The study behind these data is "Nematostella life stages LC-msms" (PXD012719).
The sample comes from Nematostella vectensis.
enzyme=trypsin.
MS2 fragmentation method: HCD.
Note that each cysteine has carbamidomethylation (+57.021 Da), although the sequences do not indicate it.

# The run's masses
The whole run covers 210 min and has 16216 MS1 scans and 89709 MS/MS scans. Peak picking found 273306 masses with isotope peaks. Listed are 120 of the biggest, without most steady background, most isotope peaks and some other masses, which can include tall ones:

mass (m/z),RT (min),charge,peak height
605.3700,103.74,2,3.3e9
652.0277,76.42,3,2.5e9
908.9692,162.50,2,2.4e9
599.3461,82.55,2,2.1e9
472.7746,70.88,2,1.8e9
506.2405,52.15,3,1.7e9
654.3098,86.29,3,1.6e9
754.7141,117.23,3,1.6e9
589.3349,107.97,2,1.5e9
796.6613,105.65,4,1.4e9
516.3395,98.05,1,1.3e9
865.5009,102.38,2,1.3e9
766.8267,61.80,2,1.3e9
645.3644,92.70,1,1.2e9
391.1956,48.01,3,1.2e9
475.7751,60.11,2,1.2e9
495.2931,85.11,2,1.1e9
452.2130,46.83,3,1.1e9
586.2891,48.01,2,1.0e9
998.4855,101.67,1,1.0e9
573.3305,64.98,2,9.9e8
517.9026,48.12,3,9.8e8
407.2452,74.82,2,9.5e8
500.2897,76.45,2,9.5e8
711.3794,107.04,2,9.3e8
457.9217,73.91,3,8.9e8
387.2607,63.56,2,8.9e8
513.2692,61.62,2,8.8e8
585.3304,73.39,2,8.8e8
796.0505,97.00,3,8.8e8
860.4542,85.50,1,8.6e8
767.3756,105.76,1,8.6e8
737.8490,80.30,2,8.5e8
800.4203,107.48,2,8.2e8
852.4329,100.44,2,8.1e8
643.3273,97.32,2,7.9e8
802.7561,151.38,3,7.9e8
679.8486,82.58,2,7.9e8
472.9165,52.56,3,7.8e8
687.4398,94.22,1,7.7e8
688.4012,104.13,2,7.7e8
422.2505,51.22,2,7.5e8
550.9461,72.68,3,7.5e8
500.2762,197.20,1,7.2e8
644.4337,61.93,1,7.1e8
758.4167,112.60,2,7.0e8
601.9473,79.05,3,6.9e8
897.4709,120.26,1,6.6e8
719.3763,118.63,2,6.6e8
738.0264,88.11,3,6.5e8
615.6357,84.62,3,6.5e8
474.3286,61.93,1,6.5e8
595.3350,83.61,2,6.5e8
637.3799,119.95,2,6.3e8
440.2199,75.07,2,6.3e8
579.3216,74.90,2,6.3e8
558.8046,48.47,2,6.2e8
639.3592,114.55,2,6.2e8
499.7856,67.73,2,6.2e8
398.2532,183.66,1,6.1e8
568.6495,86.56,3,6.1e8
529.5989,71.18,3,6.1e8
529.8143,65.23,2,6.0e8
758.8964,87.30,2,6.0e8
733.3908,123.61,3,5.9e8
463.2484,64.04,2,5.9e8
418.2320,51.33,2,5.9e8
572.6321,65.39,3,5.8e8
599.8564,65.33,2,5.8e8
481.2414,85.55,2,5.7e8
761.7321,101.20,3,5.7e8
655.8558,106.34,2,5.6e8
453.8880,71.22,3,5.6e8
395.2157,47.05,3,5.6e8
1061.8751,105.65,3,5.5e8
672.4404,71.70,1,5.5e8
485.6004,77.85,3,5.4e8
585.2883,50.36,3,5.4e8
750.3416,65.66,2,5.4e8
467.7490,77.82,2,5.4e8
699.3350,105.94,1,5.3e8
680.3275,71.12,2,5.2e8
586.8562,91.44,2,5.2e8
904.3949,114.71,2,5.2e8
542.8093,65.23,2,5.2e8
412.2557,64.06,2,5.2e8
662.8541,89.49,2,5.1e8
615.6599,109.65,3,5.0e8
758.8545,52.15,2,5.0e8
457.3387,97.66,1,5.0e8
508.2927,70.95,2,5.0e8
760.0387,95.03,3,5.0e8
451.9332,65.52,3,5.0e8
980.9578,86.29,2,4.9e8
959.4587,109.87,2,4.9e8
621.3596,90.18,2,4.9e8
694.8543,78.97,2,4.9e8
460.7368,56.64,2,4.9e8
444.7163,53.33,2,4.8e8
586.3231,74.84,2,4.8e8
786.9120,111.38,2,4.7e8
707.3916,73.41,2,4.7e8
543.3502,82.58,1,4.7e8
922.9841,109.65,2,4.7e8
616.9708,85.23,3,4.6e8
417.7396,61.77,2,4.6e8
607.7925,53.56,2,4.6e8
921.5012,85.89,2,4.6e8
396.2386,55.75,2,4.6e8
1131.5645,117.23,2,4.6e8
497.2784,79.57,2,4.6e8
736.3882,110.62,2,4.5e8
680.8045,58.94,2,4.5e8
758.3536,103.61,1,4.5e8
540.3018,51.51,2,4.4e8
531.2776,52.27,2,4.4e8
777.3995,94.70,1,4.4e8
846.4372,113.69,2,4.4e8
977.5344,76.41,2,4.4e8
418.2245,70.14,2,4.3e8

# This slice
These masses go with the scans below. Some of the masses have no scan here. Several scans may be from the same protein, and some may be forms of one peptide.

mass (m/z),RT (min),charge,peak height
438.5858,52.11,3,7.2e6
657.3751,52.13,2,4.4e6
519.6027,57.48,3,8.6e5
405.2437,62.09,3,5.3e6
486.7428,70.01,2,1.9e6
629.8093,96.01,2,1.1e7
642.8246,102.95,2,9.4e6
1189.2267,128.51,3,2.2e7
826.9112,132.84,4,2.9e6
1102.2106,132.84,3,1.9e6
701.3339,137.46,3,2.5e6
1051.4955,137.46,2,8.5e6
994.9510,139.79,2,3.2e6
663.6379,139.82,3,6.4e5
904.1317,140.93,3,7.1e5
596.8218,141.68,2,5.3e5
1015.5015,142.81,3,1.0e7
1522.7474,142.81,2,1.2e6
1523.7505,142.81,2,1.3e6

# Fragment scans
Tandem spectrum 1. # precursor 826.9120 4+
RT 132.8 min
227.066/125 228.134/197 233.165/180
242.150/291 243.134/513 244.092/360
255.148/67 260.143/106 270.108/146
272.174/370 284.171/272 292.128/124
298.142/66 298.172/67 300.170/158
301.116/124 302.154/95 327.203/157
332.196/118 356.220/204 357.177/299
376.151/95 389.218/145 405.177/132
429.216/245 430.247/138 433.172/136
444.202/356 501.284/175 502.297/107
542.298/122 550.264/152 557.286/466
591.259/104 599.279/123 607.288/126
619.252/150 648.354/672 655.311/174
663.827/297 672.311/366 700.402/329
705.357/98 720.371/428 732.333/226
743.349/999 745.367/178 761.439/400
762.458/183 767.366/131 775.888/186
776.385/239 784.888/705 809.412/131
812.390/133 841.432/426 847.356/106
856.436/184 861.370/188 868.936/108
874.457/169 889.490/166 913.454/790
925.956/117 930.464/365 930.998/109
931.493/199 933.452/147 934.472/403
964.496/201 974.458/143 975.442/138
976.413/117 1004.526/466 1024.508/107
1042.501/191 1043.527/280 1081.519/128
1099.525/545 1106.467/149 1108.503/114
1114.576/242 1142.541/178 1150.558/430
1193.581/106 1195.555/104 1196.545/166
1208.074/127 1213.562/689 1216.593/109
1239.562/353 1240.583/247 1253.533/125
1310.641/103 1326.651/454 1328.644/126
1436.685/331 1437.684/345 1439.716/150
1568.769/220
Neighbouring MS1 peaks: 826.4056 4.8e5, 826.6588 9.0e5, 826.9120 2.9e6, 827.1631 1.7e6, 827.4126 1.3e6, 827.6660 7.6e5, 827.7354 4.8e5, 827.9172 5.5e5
Putative peptide: MKGIAFIQDPDGYWIEILNGEGIADICHK picked at isotope +1 [firm, 99%]
Protein: lactoylglutathione lyase (NEMVEDRAFT_v1g236995, A7S7N5)
Peak labels: 284.171 -> y2 +HK; 444.202 -> y3 +C; 557.286 -> y4 +I; 672.311 -> y5 +D; 743.349 -> y6 +A; 856.436 -> y7 +I; 913.454 -> y8 +G; 1042.501 -> y9 +E; 1099.525 -> y10 +G; 550.264 -> y10(2+); 1213.562 -> y11 +N; 607.288 -> y11(2+); 1326.651 -> y12 +L; 663.827 -> y12(2+); 1439.716 -> y13 +I; 720.371 -> y13(2+); 1568.769 -> y14 +E; 784.888 -> y14(2+); 841.432 -> y15(2+) +I; 934.472 -> y16(2+) +W; 1150.558 -> y20(2+); 767.366 -> y20(3+); 1208.074 -> y21(2+) +D; 1328.644 -> y23(2+) +IQ; 1437.684 -> y25(2+) +AF; 260.143 -> b2 +MK; 430.247 -> b4 +GI; 501.284 -> b5 +A; 648.354 -> b6 +F; 761.439 -> b7 +I; 889.490 -> b8 +Q; 1004.526 -> b9 +D; 1216.593 -> b11 +PD; 1436.685 -> b13 +GY; 1081.519 -> y10-H2O; 1195.555 -> y11-H2O; 1196.545 -> y11-NH3; 655.311 -> y12-NH3(2+); 775.888 -> y14-H2O(2+); 776.385 -> y14-NH3(2+); 925.956 -> y16-NH3(2+); 228.134 -> int LN; 242.150 -> int IQ; 243.134 -> int IE; 244.092 -> int QD; 270.108 -> int PDG; 272.174 -> int WI-CO; 300.170 -> int WI; 301.116 -> int NGE; 332.196 -> int IAF; 356.220 -> int IEI; 357.177 -> int IQD; 389.218 -> int FIQ; 429.216 -> int WIE; 433.172 -> int PDGY; 542.298 -> int WIEI; 619.252 -> int PDGYW; 732.333 -> int PDGYWI

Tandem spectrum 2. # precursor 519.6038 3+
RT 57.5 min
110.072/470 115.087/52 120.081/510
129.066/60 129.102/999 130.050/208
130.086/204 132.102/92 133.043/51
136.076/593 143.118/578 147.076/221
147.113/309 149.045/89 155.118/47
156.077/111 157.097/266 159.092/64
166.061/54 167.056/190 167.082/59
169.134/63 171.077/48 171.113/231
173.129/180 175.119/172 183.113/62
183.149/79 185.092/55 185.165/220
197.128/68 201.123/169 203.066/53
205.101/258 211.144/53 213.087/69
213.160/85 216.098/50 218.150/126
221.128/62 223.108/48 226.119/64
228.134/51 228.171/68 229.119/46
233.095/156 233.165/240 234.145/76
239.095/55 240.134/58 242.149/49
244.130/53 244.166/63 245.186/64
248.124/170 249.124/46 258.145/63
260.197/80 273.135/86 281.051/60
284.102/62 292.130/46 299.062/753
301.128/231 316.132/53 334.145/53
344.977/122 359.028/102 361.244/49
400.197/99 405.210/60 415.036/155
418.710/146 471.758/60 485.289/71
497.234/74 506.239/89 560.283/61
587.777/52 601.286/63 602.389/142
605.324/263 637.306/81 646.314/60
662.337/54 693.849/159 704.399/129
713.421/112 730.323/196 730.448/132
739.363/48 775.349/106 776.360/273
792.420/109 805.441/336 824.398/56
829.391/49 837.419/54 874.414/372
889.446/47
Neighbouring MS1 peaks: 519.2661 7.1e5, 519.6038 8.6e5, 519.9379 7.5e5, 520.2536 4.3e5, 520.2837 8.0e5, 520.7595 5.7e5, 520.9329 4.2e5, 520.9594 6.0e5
Putative peptide: AVLVYHPDTVDEAK [firm, 99%]
Protein: Uncharacterized protein (NEMVEDRAFT_v1g246103, A7SLY0)
Peak labels: 147.113 -> y1 +K; 218.150 -> y2 +A; 662.337 -> y6; 874.414 -> y8 +PD; 506.239 -> y9(2+) +H; 587.777 -> y10(2+) +Y; 637.306 -> y11(2+) +V; 693.849 -> y12(2+) +L; 171.113 -> b2 +AV; 129.102 -> y1-H2O; 130.086 -> y1-NH3; 201.123 -> y2-NH3; 497.234 -> y9-H2O(2+); 143.118 -> a2; 400.197 -> int VYH; 110.072 -> H immonium; 136.076 -> Y immonium

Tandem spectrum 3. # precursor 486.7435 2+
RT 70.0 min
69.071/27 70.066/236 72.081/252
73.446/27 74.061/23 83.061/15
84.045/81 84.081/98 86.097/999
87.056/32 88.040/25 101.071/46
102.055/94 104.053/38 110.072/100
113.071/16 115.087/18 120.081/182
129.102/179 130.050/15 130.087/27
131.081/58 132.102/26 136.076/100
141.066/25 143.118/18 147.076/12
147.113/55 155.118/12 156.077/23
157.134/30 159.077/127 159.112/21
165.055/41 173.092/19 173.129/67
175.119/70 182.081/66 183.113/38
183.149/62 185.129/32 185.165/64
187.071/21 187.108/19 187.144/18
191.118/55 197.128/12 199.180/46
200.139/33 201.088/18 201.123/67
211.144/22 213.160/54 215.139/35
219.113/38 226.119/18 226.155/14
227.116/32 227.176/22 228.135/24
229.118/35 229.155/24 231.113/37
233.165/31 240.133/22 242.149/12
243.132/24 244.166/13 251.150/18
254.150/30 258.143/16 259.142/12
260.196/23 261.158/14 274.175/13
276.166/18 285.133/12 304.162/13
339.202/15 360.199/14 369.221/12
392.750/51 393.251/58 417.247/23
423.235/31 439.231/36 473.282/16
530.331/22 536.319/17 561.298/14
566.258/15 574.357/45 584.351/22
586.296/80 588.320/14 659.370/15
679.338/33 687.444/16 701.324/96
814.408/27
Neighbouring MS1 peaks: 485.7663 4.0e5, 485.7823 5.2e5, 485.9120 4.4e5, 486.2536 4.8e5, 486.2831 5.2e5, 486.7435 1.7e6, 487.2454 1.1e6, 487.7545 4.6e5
Putative peptide: ASLDFYTR [good, 90%]
Protein: lactoylglutathione lyase (NEMVEDRAFT_v1g236995, A7S7N5)
Peak labels: 175.119 -> y1 +R; 276.166 -> y2 +T; 439.231 -> y3 +Y; 586.296 -> y4 +F; 701.324 -> y5 +D; 814.408 -> y6 +L; 159.077 -> b2 +AS; 259.142 -> y2-NH3; 141.066 -> b2-H2O; 254.150 -> b3-H2O; 131.081 -> a2; 244.166 -> a3; 74.061 -> T immonium; 86.097 -> L/I immonium; 88.040 -> D immonium; 120.081 -> F immonium; 136.076 -> Y immonium

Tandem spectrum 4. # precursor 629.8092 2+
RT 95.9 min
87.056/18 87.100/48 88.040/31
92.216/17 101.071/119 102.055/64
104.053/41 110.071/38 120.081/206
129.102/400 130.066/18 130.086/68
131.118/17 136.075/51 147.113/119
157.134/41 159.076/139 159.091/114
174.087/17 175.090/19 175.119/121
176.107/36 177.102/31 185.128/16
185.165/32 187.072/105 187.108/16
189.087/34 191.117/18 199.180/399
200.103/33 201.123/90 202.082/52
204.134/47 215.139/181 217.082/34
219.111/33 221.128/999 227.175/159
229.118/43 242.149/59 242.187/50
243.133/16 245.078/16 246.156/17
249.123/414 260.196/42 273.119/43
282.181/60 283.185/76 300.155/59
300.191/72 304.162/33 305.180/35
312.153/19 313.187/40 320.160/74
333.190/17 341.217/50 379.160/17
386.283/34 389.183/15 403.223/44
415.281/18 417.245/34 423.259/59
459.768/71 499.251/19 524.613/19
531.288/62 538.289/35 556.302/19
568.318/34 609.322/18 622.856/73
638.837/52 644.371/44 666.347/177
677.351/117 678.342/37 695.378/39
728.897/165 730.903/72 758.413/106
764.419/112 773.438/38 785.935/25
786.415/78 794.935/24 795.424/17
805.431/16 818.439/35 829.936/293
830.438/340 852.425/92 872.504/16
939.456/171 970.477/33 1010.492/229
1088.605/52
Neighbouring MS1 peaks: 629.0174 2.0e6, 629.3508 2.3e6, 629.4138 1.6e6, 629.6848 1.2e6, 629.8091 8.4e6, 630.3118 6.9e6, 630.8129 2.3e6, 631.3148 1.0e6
Putative peptide: TFASWGADYLK [firm, 99%]
Protein: Alpha-galactosidase (NEMVEDRAFT_v1g170108, A7SFR2)
Peak labels: 147.113 -> y1 +K; 260.196 -> y2 +L; 423.259 -> y3 +Y; 538.289 -> y4 +D; 609.322 -> y5 +A; 666.347 -> y6 +G; 852.425 -> y7 +W; 939.456 -> y8 +S; 1010.492 -> y9 +A; 249.123 -> b2 +TF; 320.160 -> b3 +A; 129.102 -> y1-H2O; 130.086 -> y1-NH3; 242.187 -> y2-H2O; 389.183 -> b4-H2O; 221.128 -> a2; 88.040 -> D immonium; 120.081 -> F immonium; 136.075 -> Y immonium; 159.091 -> W immonium

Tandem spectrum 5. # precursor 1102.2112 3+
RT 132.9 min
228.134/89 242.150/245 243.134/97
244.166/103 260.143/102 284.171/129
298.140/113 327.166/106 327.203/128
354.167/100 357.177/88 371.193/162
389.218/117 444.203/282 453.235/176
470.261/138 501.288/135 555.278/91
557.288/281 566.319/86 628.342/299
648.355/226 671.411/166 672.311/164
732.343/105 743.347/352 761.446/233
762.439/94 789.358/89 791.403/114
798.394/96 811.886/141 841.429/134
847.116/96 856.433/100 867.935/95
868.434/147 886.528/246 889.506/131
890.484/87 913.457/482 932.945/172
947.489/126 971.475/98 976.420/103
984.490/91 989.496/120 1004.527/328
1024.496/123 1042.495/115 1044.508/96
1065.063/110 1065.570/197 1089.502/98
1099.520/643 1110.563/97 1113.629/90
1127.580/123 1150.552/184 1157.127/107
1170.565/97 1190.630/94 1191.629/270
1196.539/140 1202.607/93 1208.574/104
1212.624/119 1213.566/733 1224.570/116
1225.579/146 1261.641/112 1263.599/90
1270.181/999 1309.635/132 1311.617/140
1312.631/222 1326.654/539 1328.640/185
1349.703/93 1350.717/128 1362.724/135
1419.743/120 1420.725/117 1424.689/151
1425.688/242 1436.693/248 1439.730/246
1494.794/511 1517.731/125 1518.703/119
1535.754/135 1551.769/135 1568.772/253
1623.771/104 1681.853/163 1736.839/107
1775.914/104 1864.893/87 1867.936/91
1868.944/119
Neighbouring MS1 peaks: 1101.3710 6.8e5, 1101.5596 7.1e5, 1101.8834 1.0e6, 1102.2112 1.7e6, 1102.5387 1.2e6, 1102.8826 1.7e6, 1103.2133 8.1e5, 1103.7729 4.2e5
Putative peptide: MKGIAFIQDPDGYWIEILNGEGIADICHK picked at isotope +1 [firm, 99%]
Protein: lactoylglutathione lyase (NEMVEDRAFT_v1g236995, A7S7N5)
Peak labels: 284.171 -> y2 +HK; 444.203 -> y3 +C; 557.288 -> y4 +I; 672.311 -> y5 +D; 743.347 -> y6 +A; 856.433 -> y7 +I; 913.457 -> y8 +G; 1042.495 -> y9 +E; 1099.520 -> y10 +G; 1213.566 -> y11 +N; 1326.654 -> y12 +L; 1439.730 -> y13 +I; 1568.772 -> y14 +E; 1681.853 -> y15 +I; 841.429 -> y15(2+); 1867.936 -> y16 +W; 1044.508 -> y18(2+) +GY; 1150.552 -> y20(2+) +PD; 1328.640 -> y23(2+) +IQD; 260.143 -> b2 +MK; 501.288 -> b5 +GIA; 648.355 -> b6 +F; 761.446 -> b7 +I; 889.506 -> b8 +Q; 1004.527 -> b9 +D; 1436.693 -> b13; 811.886 -> b14(2+) +W; 868.434 -> b15(2+) +I; 1864.893 -> b16 +E; 932.945 -> b16(2+); 989.496 -> b17(2+) +I; 1024.496 -> y9-H2O; 1196.539 -> y11-NH3; 1309.635 -> y12-NH3; 1551.769 -> y14-NH3; 1263.599 -> y22-NH3(2+); 228.134 -> int LN; 242.150 -> int IQ; 243.134 -> int IE; 357.177 -> int IQD; 371.193 -> int EGIA; 389.218 -> int FIQ; 470.261 -> int EILN; 1868.944 -> y16 13C

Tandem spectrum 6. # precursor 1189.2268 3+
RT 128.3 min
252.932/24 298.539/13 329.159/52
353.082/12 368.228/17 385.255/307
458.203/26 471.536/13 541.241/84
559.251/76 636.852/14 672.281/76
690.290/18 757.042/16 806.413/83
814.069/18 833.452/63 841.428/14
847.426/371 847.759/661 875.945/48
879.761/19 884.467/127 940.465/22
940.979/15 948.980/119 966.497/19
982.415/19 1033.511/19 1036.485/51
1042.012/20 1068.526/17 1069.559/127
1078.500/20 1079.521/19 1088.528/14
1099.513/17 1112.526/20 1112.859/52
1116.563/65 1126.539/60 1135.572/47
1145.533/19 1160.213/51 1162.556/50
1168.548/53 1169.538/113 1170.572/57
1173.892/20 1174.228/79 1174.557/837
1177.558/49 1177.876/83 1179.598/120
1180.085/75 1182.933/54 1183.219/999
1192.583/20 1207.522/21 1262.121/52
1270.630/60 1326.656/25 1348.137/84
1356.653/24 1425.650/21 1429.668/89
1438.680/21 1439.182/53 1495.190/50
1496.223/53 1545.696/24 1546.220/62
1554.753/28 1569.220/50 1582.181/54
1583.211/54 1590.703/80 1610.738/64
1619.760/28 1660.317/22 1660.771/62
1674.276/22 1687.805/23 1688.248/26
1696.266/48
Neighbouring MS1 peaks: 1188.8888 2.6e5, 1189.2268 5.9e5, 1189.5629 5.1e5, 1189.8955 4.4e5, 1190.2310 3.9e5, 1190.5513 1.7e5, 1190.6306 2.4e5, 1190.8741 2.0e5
Putative peptide: unidentified

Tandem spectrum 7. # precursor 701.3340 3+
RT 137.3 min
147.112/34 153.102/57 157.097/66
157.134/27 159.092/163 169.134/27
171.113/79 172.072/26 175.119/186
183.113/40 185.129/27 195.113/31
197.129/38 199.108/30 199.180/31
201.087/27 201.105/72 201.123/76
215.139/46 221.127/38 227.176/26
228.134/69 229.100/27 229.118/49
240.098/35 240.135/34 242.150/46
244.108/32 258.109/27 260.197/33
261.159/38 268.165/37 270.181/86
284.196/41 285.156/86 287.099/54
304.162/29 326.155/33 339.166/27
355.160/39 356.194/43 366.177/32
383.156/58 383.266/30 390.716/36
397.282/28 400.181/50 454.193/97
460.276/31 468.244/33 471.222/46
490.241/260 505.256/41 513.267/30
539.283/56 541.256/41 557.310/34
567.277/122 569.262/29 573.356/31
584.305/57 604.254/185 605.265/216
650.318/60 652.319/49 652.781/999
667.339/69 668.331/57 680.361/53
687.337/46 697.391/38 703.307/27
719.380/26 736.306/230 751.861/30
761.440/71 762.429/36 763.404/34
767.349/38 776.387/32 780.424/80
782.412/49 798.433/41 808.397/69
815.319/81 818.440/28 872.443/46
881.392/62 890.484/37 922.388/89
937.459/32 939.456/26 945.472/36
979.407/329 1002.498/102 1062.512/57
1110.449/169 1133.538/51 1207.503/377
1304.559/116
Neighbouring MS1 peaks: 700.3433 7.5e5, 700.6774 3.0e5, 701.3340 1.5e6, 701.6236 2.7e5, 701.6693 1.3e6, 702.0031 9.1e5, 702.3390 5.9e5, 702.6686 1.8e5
Putative peptide: LDNGLALTPPMGWMDWER [firm, 99%]
Protein: Alpha-galactosidase (NEMVEDRAFT_v1g170108, A7SFR2)
Peak labels: 175.119 -> y1 +R; 304.162 -> y2 +E; 490.241 -> y3 +W; 605.265 -> y4 +D; 736.306 -> y5 +M; 922.388 -> y6 +W; 979.407 -> y7 +G; 1110.449 -> y8 +M; 1207.503 -> y9 +P; 604.254 -> y9(2+); 1304.559 -> y10 +P; 652.781 -> y10(2+); 703.307 -> y11(2+) +T; 229.118 -> b2 +LD; 400.181 -> b4 +NG; 513.267 -> b5 +L; 584.305 -> b6 +A; 697.391 -> b7 +L; 798.433 -> b8 +T; 383.156 -> b4-NH3; 567.277 -> b6-NH3; 680.361 -> b7-NH3; 780.424 -> b8-H2O; 201.123 -> a2; 157.134 -> int LA-CO; 171.113 -> int GL; 172.072 -> int NG; 185.129 -> int LA; 195.113 -> int PP; 197.129 -> int LT-H2O; 199.108 -> int TP; 201.105 -> int PM-CO; 215.139 -> int LT; 229.100 -> int PM; 242.150 -> int GLA; 244.108 -> int GW; 285.156 -> int NGL; 287.099 -> int DNG; 326.155 -> int PPM; 356.194 -> int NGLA; 159.092 -> W immonium

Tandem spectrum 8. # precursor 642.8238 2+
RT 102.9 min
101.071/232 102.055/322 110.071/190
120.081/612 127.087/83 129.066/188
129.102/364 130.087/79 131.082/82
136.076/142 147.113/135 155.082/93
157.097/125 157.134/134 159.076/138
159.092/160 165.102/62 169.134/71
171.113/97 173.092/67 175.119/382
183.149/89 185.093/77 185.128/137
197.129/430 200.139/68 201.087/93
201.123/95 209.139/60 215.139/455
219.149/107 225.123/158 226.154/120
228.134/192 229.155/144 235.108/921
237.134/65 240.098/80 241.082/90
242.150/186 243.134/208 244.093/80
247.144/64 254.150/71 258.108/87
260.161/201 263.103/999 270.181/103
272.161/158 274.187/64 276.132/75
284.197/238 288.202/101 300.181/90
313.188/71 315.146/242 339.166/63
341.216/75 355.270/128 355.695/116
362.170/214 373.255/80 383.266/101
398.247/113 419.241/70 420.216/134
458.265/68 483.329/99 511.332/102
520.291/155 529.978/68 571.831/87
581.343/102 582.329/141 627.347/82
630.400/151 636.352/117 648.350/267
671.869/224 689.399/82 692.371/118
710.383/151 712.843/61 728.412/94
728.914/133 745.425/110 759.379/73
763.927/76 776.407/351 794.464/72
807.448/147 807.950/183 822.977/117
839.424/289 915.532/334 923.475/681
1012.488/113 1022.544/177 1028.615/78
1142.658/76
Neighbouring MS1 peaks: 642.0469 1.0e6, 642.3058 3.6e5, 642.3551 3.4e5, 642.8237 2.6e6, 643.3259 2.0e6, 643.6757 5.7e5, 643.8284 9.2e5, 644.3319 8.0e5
Putative peptide: DFVFQQTMLR [firm, 99%]
Protein: lactoylglutathione lyase (NEMVEDRAFT_v1g236995, A7S7N5)
Peak labels: 175.119 -> y1 +R; 288.202 -> y2 +L; 419.241 -> y3 +M; 520.291 -> y4 +T; 648.350 -> y5 +Q; 776.407 -> y6 +Q; 923.475 -> y7 +F; 1022.544 -> y8 +V; 263.103 -> b2 +DF; 362.170 -> b3 +V; 759.379 -> y6-NH3; 235.108 -> a2; 101.071 -> Q immonium; 120.081 -> F immonium

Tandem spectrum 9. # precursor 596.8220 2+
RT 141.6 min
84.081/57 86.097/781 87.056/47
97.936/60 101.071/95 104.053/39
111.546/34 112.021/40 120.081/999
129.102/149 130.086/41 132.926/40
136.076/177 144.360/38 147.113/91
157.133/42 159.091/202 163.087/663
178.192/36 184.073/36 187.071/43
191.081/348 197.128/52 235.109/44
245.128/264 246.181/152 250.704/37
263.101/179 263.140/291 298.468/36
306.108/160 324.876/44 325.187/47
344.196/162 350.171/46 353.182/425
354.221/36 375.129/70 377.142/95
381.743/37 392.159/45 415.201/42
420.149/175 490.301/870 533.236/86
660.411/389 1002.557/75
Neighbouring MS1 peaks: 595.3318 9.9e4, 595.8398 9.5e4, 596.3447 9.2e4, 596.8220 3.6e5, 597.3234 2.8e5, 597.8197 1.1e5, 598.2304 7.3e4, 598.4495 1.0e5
Putative peptide: [Carbamyl]-FDNLGIPFVK [good, 90%]
Protein: lactoylglutathione lyase (NEMVEDRAFT_v1g236995, A7S7N5)
Peak labels: 147.113 -> y1 +K; 246.181 -> y2 +V; 490.301 -> y4 +PF; 660.411 -> y6 +GI; 1002.557 -> y9 +DNL; 191.081 -> b1 +[Carbamyl]-F; 306.108 -> b2 +D; 420.149 -> b3 +N; 533.236 -> b4 +L; 129.102 -> y1-H2O; 130.086 -> y1-NH3; 163.087 -> a1; 392.159 -> a3; 245.128 -> int PF; 344.196 -> int PFV; 84.081 -> K-NH3 immonium; 86.097 -> L/I immonium; 87.056 -> N immonium; 120.081 -> F immonium

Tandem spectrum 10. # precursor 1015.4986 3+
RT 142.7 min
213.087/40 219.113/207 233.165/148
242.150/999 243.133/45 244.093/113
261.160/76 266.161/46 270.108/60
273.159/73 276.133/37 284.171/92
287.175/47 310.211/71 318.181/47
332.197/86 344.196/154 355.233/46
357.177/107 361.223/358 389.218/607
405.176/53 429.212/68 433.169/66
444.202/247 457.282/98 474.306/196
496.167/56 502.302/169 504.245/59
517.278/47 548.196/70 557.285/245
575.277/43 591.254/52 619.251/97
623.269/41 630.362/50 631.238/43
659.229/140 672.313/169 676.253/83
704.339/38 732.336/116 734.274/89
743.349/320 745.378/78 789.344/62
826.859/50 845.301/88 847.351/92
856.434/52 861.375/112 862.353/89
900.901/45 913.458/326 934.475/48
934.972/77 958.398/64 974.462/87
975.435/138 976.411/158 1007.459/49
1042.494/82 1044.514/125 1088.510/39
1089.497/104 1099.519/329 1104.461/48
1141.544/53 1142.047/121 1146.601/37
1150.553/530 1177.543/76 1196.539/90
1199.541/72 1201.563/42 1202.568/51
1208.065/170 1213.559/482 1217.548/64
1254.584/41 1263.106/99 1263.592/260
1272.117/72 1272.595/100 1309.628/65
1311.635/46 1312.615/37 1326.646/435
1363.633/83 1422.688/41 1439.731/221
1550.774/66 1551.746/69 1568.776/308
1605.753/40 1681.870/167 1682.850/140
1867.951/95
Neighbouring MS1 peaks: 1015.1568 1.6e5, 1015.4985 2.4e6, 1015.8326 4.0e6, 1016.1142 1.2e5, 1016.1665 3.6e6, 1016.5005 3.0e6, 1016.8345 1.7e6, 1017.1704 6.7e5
Putative peptide: GIAFIQDPDGYWIEILNGEGIADICHK [firm, 99%]
Protein: lactoylglutathione lyase (NEMVEDRAFT_v1g236995, A7S7N5)
Peak labels: 284.171 -> y2 +HK; 444.202 -> y3 +C; 557.285 -> y4 +I; 672.313 -> y5 +D; 743.349 -> y6 +A; 856.434 -> y7 +I; 913.458 -> y8 +G; 1042.494 -> y9 +E; 1099.519 -> y10 +G; 1213.559 -> y11 +N; 1326.646 -> y12 +L; 1439.731 -> y13 +I; 1568.776 -> y14 +E; 1681.870 -> y15 +I; 1867.951 -> y16 +W; 934.475 -> y16(2+); 1044.514 -> y18(2+) +GY; 1150.553 -> y20(2+) +PD; 1208.065 -> y21(2+) +D; 242.150 -> b3 +GIA; 389.218 -> b4 +F; 502.302 -> b5 +I; 630.362 -> b6 +Q; 1177.543 -> b11; 1363.633 -> b12 +W; 1605.753 -> b14 +IE; 266.161 -> y2-H2O; 1196.539 -> y11-NH3; 1309.628 -> y12-NH3; 1422.688 -> y13-NH3; 1550.774 -> y14-H2O; 1551.746 -> y14-NH3; 1141.544 -> y20-H2O(2+); 1142.047 -> y20-NH3(2+); 1199.541 -> y21-NH3(2+); 1263.592 -> y22-NH3(2+); 361.223 -> a4; 474.306 -> a5; 213.087 -> int DP; 219.113 -> int AF; 233.165 -> int FI-CO; 243.133 -> int IE; 244.093 -> int QD; 261.160 -> int FI; 270.108 -> int PDG; 332.197 -> int IAF; 357.177 -> int IQD; 429.212 -> int WIE; 433.169 -> int PDGY; 504.245 -> int FIQD; 619.251 -> int PDGYW; 732.336 -> int PDGYWI; 934.972 -> y16(2+) 13C

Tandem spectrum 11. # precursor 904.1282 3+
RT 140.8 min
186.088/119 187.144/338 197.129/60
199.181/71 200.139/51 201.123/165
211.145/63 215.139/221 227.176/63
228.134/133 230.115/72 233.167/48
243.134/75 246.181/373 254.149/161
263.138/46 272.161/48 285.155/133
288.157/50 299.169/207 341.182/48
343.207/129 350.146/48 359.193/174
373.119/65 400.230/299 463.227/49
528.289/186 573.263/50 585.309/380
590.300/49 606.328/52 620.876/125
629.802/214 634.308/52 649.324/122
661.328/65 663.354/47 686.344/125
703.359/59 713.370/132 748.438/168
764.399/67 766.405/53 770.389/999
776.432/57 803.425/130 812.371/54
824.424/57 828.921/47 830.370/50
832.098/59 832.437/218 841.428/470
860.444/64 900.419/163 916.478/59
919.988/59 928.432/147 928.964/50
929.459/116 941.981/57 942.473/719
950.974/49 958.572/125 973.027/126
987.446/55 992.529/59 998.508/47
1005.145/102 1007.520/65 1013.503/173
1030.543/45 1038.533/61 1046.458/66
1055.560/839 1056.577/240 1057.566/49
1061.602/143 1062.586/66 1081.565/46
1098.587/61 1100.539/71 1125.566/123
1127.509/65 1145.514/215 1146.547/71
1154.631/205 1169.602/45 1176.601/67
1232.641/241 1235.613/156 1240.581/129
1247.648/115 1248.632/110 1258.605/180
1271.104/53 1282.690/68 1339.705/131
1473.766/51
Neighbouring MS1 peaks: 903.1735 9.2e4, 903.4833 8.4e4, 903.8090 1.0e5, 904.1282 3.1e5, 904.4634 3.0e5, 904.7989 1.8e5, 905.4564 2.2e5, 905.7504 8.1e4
Putative peptide: ASISPCDVSEVILGQVLTAGQGQGPAR [good, 90%]
Protein: Acetyl-CoA acetyltransferase, cytosolic (NEMVEDRAFT_v1g169195, A7SD67)
Peak labels: 343.207 -> y3 +PAR; 400.230 -> y4 +G; 528.289 -> y5 +Q; 585.309 -> y6 +G; 713.370 -> y7 +Q; 770.389 -> y8 +G; 841.428 -> y9 +A; 942.473 -> y10 +T; 1055.560 -> y11 +L; 1154.631 -> y12 +V; 1282.690 -> y13 +Q; 1339.705 -> y14 +G; 1176.601 -> y23(2+); 272.161 -> b3 +ASI; 359.193 -> b4 +S; 830.370 -> b8; 1046.458 -> b10 +SE; 1145.514 -> b11 +V; 1258.605 -> b12 +I; 463.227 -> y10-NH3(2+); 1038.533 -> y11-NH3; 254.149 -> b3-H2O; 341.182 -> b4-H2O; 1127.509 -> b11-H2O; 1240.581 -> b12-H2O; 186.088 -> int GQ; 187.144 -> int LT-CO; 197.129 -> int LT-H2O; 199.181 -> int IL-CO; 200.139 -> int QV-CO; 201.123 -> int SI; 215.139 -> int LT; 227.176 -> int IL; 228.134 -> int QV; 230.115 -> int TAG; 285.155 -> int GQV; 288.157 -> int SIS; 299.169 -> int LGQ; 373.119 -> int PCD

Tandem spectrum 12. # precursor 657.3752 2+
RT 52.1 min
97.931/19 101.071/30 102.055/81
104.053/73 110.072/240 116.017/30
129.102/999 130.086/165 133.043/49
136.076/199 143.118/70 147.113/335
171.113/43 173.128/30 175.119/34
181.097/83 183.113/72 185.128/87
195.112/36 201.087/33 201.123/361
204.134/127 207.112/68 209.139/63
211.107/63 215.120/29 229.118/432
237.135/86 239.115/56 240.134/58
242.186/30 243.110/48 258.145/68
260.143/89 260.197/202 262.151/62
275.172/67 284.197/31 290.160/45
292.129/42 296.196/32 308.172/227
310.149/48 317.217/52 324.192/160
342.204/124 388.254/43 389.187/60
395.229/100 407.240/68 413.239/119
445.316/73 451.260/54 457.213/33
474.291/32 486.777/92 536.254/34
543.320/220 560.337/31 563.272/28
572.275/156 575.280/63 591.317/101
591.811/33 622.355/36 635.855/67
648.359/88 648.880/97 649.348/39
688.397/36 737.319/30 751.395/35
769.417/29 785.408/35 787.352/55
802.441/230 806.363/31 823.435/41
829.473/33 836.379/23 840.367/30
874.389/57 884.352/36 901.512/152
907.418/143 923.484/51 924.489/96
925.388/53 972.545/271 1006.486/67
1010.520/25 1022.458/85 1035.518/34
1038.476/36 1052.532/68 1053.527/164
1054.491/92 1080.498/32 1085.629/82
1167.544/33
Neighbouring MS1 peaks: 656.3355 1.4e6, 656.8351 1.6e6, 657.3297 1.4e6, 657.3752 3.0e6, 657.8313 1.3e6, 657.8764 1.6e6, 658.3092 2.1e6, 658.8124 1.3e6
Putative peptide: EVIAVNQDKLGK [firm, 99%]
Protein: Alpha-galactosidase (NEMVEDRAFT_v1g170108, A7SFR2)
Peak labels: 147.113 -> y1 +K; 204.134 -> y2 +G; 317.217 -> y3 +L; 445.316 -> y4 +K; 560.337 -> y5 +D; 688.397 -> y6 +Q; 802.441 -> y7 +N; 901.512 -> y8 +V; 451.260 -> y8(2+); 972.545 -> y9 +A; 486.777 -> y9(2+); 1085.629 -> y10 +I; 543.320 -> y10(2+); 229.118 -> b2 +EV; 342.204 -> b3 +I; 413.239 -> b4 +A; 129.102 -> y1-H2O; 130.086 -> y1-NH3; 785.408 -> y7-NH3; 211.107 -> b2-H2O; 324.192 -> b3-H2O; 395.229 -> b4-H2O; 102.055 -> a1; 201.123 -> a2; 284.197 -> int VIA; 101.071 -> Q immonium

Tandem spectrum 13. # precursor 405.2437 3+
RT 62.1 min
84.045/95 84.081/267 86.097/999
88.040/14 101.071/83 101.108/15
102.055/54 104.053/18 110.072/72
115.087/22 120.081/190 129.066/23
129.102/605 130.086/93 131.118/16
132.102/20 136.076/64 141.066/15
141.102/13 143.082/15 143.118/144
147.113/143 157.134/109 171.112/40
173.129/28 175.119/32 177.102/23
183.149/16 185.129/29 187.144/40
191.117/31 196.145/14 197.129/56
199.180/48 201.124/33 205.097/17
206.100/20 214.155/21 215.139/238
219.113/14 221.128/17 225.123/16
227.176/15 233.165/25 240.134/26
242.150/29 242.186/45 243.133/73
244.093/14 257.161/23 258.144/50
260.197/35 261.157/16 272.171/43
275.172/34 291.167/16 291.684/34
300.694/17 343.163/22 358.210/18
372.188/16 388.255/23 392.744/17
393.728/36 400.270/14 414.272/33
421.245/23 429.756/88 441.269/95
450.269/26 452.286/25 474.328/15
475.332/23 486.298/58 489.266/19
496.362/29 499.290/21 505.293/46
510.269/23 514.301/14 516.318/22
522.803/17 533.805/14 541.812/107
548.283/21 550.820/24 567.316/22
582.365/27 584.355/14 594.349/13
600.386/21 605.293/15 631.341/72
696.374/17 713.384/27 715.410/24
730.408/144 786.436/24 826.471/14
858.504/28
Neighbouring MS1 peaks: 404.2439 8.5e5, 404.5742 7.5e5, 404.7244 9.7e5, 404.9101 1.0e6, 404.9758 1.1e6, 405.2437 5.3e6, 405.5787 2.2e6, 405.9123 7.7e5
Putative peptide: ALQLADSLKPR picked at isotope +2 [good, 85%]
Protein: Uncharacterized protein (NEMVEDRAFT_v1g246103, A7SLY0)
Peak labels: 175.119 -> y1 +R; 272.171 -> y2 +P; 400.270 -> y3 +K; 600.386 -> y5 +SL; 300.694 -> y5(2+); 715.410 -> y6 +D; 358.210 -> y6(2+); 786.436 -> y7 +A; 393.728 -> y7(2+); 450.269 -> y8(2+) +L; 514.301 -> y9(2+) +Q; 185.129 -> b2 +AL; 582.365 -> y5-H2O; 441.269 -> y8-H2O(2+); 505.293 -> y9-H2O(2+); 157.134 -> a2; 84.045 -> Q-NH3 immonium; 84.081 -> K-NH3 immonium; 86.097 -> L/I immonium; 88.040 -> D immonium; 101.071 -> Q immonium; 101.108 -> K immonium

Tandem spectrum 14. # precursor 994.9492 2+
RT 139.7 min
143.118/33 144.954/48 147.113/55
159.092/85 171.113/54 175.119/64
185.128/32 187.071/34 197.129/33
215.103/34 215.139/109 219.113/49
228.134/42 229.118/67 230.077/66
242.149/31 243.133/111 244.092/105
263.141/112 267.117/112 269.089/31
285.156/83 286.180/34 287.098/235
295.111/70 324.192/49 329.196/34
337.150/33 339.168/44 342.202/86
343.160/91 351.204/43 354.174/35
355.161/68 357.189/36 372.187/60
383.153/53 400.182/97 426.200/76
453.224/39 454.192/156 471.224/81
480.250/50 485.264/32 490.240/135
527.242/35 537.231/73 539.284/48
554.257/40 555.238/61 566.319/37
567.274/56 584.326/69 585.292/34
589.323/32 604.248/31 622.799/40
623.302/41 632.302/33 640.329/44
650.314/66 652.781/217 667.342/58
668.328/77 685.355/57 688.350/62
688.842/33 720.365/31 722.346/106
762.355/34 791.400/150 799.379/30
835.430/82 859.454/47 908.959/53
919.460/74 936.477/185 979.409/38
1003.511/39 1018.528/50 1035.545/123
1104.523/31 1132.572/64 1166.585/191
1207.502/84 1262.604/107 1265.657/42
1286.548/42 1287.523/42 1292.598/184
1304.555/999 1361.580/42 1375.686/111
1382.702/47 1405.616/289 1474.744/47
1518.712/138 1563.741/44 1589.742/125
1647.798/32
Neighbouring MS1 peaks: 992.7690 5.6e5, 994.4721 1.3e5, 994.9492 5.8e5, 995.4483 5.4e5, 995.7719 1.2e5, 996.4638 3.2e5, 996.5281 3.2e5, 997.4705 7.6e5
Compared with scan 7, this peptide measures about 113.10 Da lighter. Recurring here: scan 7's y1, y3, y7, y9, y9(2+), y10 and y10(2+).
Putative peptide: DNGLALTPPMGWMDWER [firm, 98%]
Protein: Alpha-galactosidase (NEMVEDRAFT_v1g170108, A7SFR2)
Peak labels: 175.119 -> y1 +R; 490.240 -> y3 +WE; 979.409 -> y7; 1207.502 -> y9 +PM; 604.248 -> y9(2+); 1304.555 -> y10 +P; 652.781 -> y10(2+); 230.077 -> b2 +DN; 287.098 -> b3 +G; 400.182 -> b4 +L; 471.224 -> b5 +A; 685.355 -> b7 +LT; 1286.548 -> y10-H2O; 1287.523 -> y10-NH3; 269.089 -> b3-H2O; 383.153 -> b4-NH3; 454.192 -> b5-NH3; 567.274 -> b6-NH3; 667.342 -> b7-H2O; 668.328 -> b7-NH3; 372.187 -> a4; 143.118 -> int GL-CO; 171.113 -> int GL; 185.128 -> int LA; 197.129 -> int LT-H2O; 215.139 -> int LT; 242.149 -> int GLA; 285.156 -> int NGL; 159.092 -> W immonium

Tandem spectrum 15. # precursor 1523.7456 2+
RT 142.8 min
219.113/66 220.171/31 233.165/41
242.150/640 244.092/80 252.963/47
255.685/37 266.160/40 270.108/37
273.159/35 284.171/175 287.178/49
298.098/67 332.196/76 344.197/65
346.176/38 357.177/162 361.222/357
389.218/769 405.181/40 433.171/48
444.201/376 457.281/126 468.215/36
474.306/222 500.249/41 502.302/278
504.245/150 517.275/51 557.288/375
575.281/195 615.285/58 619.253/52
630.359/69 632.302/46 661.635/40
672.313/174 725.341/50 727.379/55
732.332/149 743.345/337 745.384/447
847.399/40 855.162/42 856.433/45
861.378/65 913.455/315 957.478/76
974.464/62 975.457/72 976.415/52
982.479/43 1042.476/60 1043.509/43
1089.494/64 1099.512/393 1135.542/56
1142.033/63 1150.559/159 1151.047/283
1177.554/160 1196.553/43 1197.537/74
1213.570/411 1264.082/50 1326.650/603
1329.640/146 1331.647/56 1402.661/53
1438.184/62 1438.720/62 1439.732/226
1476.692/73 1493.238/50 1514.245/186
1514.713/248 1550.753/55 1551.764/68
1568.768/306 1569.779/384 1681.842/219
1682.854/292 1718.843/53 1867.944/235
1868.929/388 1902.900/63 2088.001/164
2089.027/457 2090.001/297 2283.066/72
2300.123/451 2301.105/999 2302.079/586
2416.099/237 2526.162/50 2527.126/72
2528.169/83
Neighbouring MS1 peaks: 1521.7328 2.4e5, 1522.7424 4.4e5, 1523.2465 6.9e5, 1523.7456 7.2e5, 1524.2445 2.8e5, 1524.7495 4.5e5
Putative peptide: GIAFIQDPDGYWIEILNGEGIADICHK picked at isotope +2 [firm, 99%]
Protein: lactoylglutathione lyase (NEMVEDRAFT_v1g236995, A7S7N5)
Peak labels: 284.171 -> y2 +HK; 444.201 -> y3 +C; 557.288 -> y4 +I; 672.313 -> y5 +D; 743.345 -> y6 +A; 856.433 -> y7 +I; 913.455 -> y8 +G; 1099.512 -> y10 +GE; 1213.570 -> y11 +N; 1326.650 -> y12 +L; 1439.732 -> y13 +I; 1568.768 -> y14 +E; 1681.842 -> y15 +I; 1867.944 -> y16 +W; 2088.001 -> y18 +GY; 2300.123 -> y20 +PD; 1150.559 -> y20(2+); 242.150 -> b3 +GIA; 389.218 -> b4 +F; 502.302 -> b5 +I; 630.359 -> b6 +Q; 745.384 -> b7 +D; 957.478 -> b9 +PD; 1177.554 -> b11 +GY; 1476.692 -> b13 +WI; 1718.843 -> b15 +EI; 266.160 -> y2-H2O; 725.341 -> y6-H2O; 1196.553 -> y11-NH3; 1550.753 -> y14-H2O; 1551.764 -> y14-NH3; 2283.066 -> y20-NH3; 1142.033 -> y20-NH3(2+); 2526.162 -> y22-NH3; 727.379 -> b7-H2O; 361.222 -> a4; 474.306 -> a5; 1514.245 -> p-NH3(2+); 219.113 -> int AF; 244.092 -> int QD; 270.108 -> int PDG; 298.098 -> int CH; 332.196 -> int IAF; 357.177 -> int IQD; 433.171 -> int PDGY; 504.245 -> int FIQD; 619.253 -> int PDGYW; 732.332 -> int PDGYWI; 1569.779 -> y14 13C; 1682.854 -> y15 13C

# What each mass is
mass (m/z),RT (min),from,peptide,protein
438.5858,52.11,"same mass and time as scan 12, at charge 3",EVIAVNQDKLGK,Alpha-galactosidase (A7SFR2)
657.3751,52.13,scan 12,EVIAVNQDKLGK,Alpha-galactosidase (A7SFR2)
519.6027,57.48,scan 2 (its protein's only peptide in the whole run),AVLVYHPDTVDEAK,Uncharacterized protein (A7SLY0) (rests on one peptide)
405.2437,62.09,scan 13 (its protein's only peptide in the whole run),ALQLADSLKPR picked at isotope +2,Uncharacterized protein (A7SLY0) (rests on one peptide)
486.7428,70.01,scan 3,ASLDFYTR,lactoylglutathione lyase (A7S7N5)
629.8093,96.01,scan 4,TFASWGADYLK,Alpha-galactosidase (A7SFR2)
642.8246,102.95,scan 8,DFVFQQTMLR,lactoylglutathione lyase (A7S7N5)
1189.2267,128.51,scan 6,no label,-
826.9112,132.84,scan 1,MKGIAFIQDPDGYWIEILNGEGIADICHK picked at isotope +1,lactoylglutathione lyase (A7S7N5)
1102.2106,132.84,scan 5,MKGIAFIQDPDGYWIEILNGEGIADICHK picked at isotope +1,lactoylglutathione lyase (A7S7N5)
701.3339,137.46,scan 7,LDNGLALTPPMGWMDWER,Alpha-galactosidase (A7SFR2)
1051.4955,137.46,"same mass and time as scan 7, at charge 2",LDNGLALTPPMGWMDWER,Alpha-galactosidase (A7SFR2)
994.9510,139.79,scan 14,DNGLALTPPMGWMDWER,Alpha-galactosidase (A7SFR2)
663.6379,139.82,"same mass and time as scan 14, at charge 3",DNGLALTPPMGWMDWER,Alpha-galactosidase (A7SFR2)
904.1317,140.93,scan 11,ASISPCDVSEVILGQVLTAGQGQGPAR,"Acetyl-CoA acetyltransferase, cytosolic (A7SD67)"
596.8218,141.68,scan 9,[Carbamyl]-FDNLGIPFVK,lactoylglutathione lyase (A7S7N5)
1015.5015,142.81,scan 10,GIAFIQDPDGYWIEILNGEGIADICHK,lactoylglutathione lyase (A7S7N5)
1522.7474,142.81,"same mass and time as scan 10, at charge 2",GIAFIQDPDGYWIEILNGEGIADICHK,lactoylglutathione lyase (A7S7N5)
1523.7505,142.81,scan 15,GIAFIQDPDGYWIEILNGEGIADICHK picked at isotope +2,lactoylglutathione lyase (A7S7N5)

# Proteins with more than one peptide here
- Scans 1, 3, 5, 8, 9, 10 and 15: 5 peptides of lactoylglutathione lyase (NEMVEDRAFT_v1g236995, A7S7N5). These scans cover residues 21-30, 36-43, 134-143 and 150-178 of its 178 residues.
- Scans 2 and 13: 2 peptides of Uncharacterized protein (NEMVEDRAFT_v1g246103, A7SLY0). These scans cover residues 303-313 and 415-428 of its 452 residues.
- Scans 4, 7, 12 and 14: 4 peptides of Alpha-galactosidase (NEMVEDRAFT_v1g170108, A7SFR2). These scans cover residues 22-39, 148-158 and 305-316 of its 406 residues.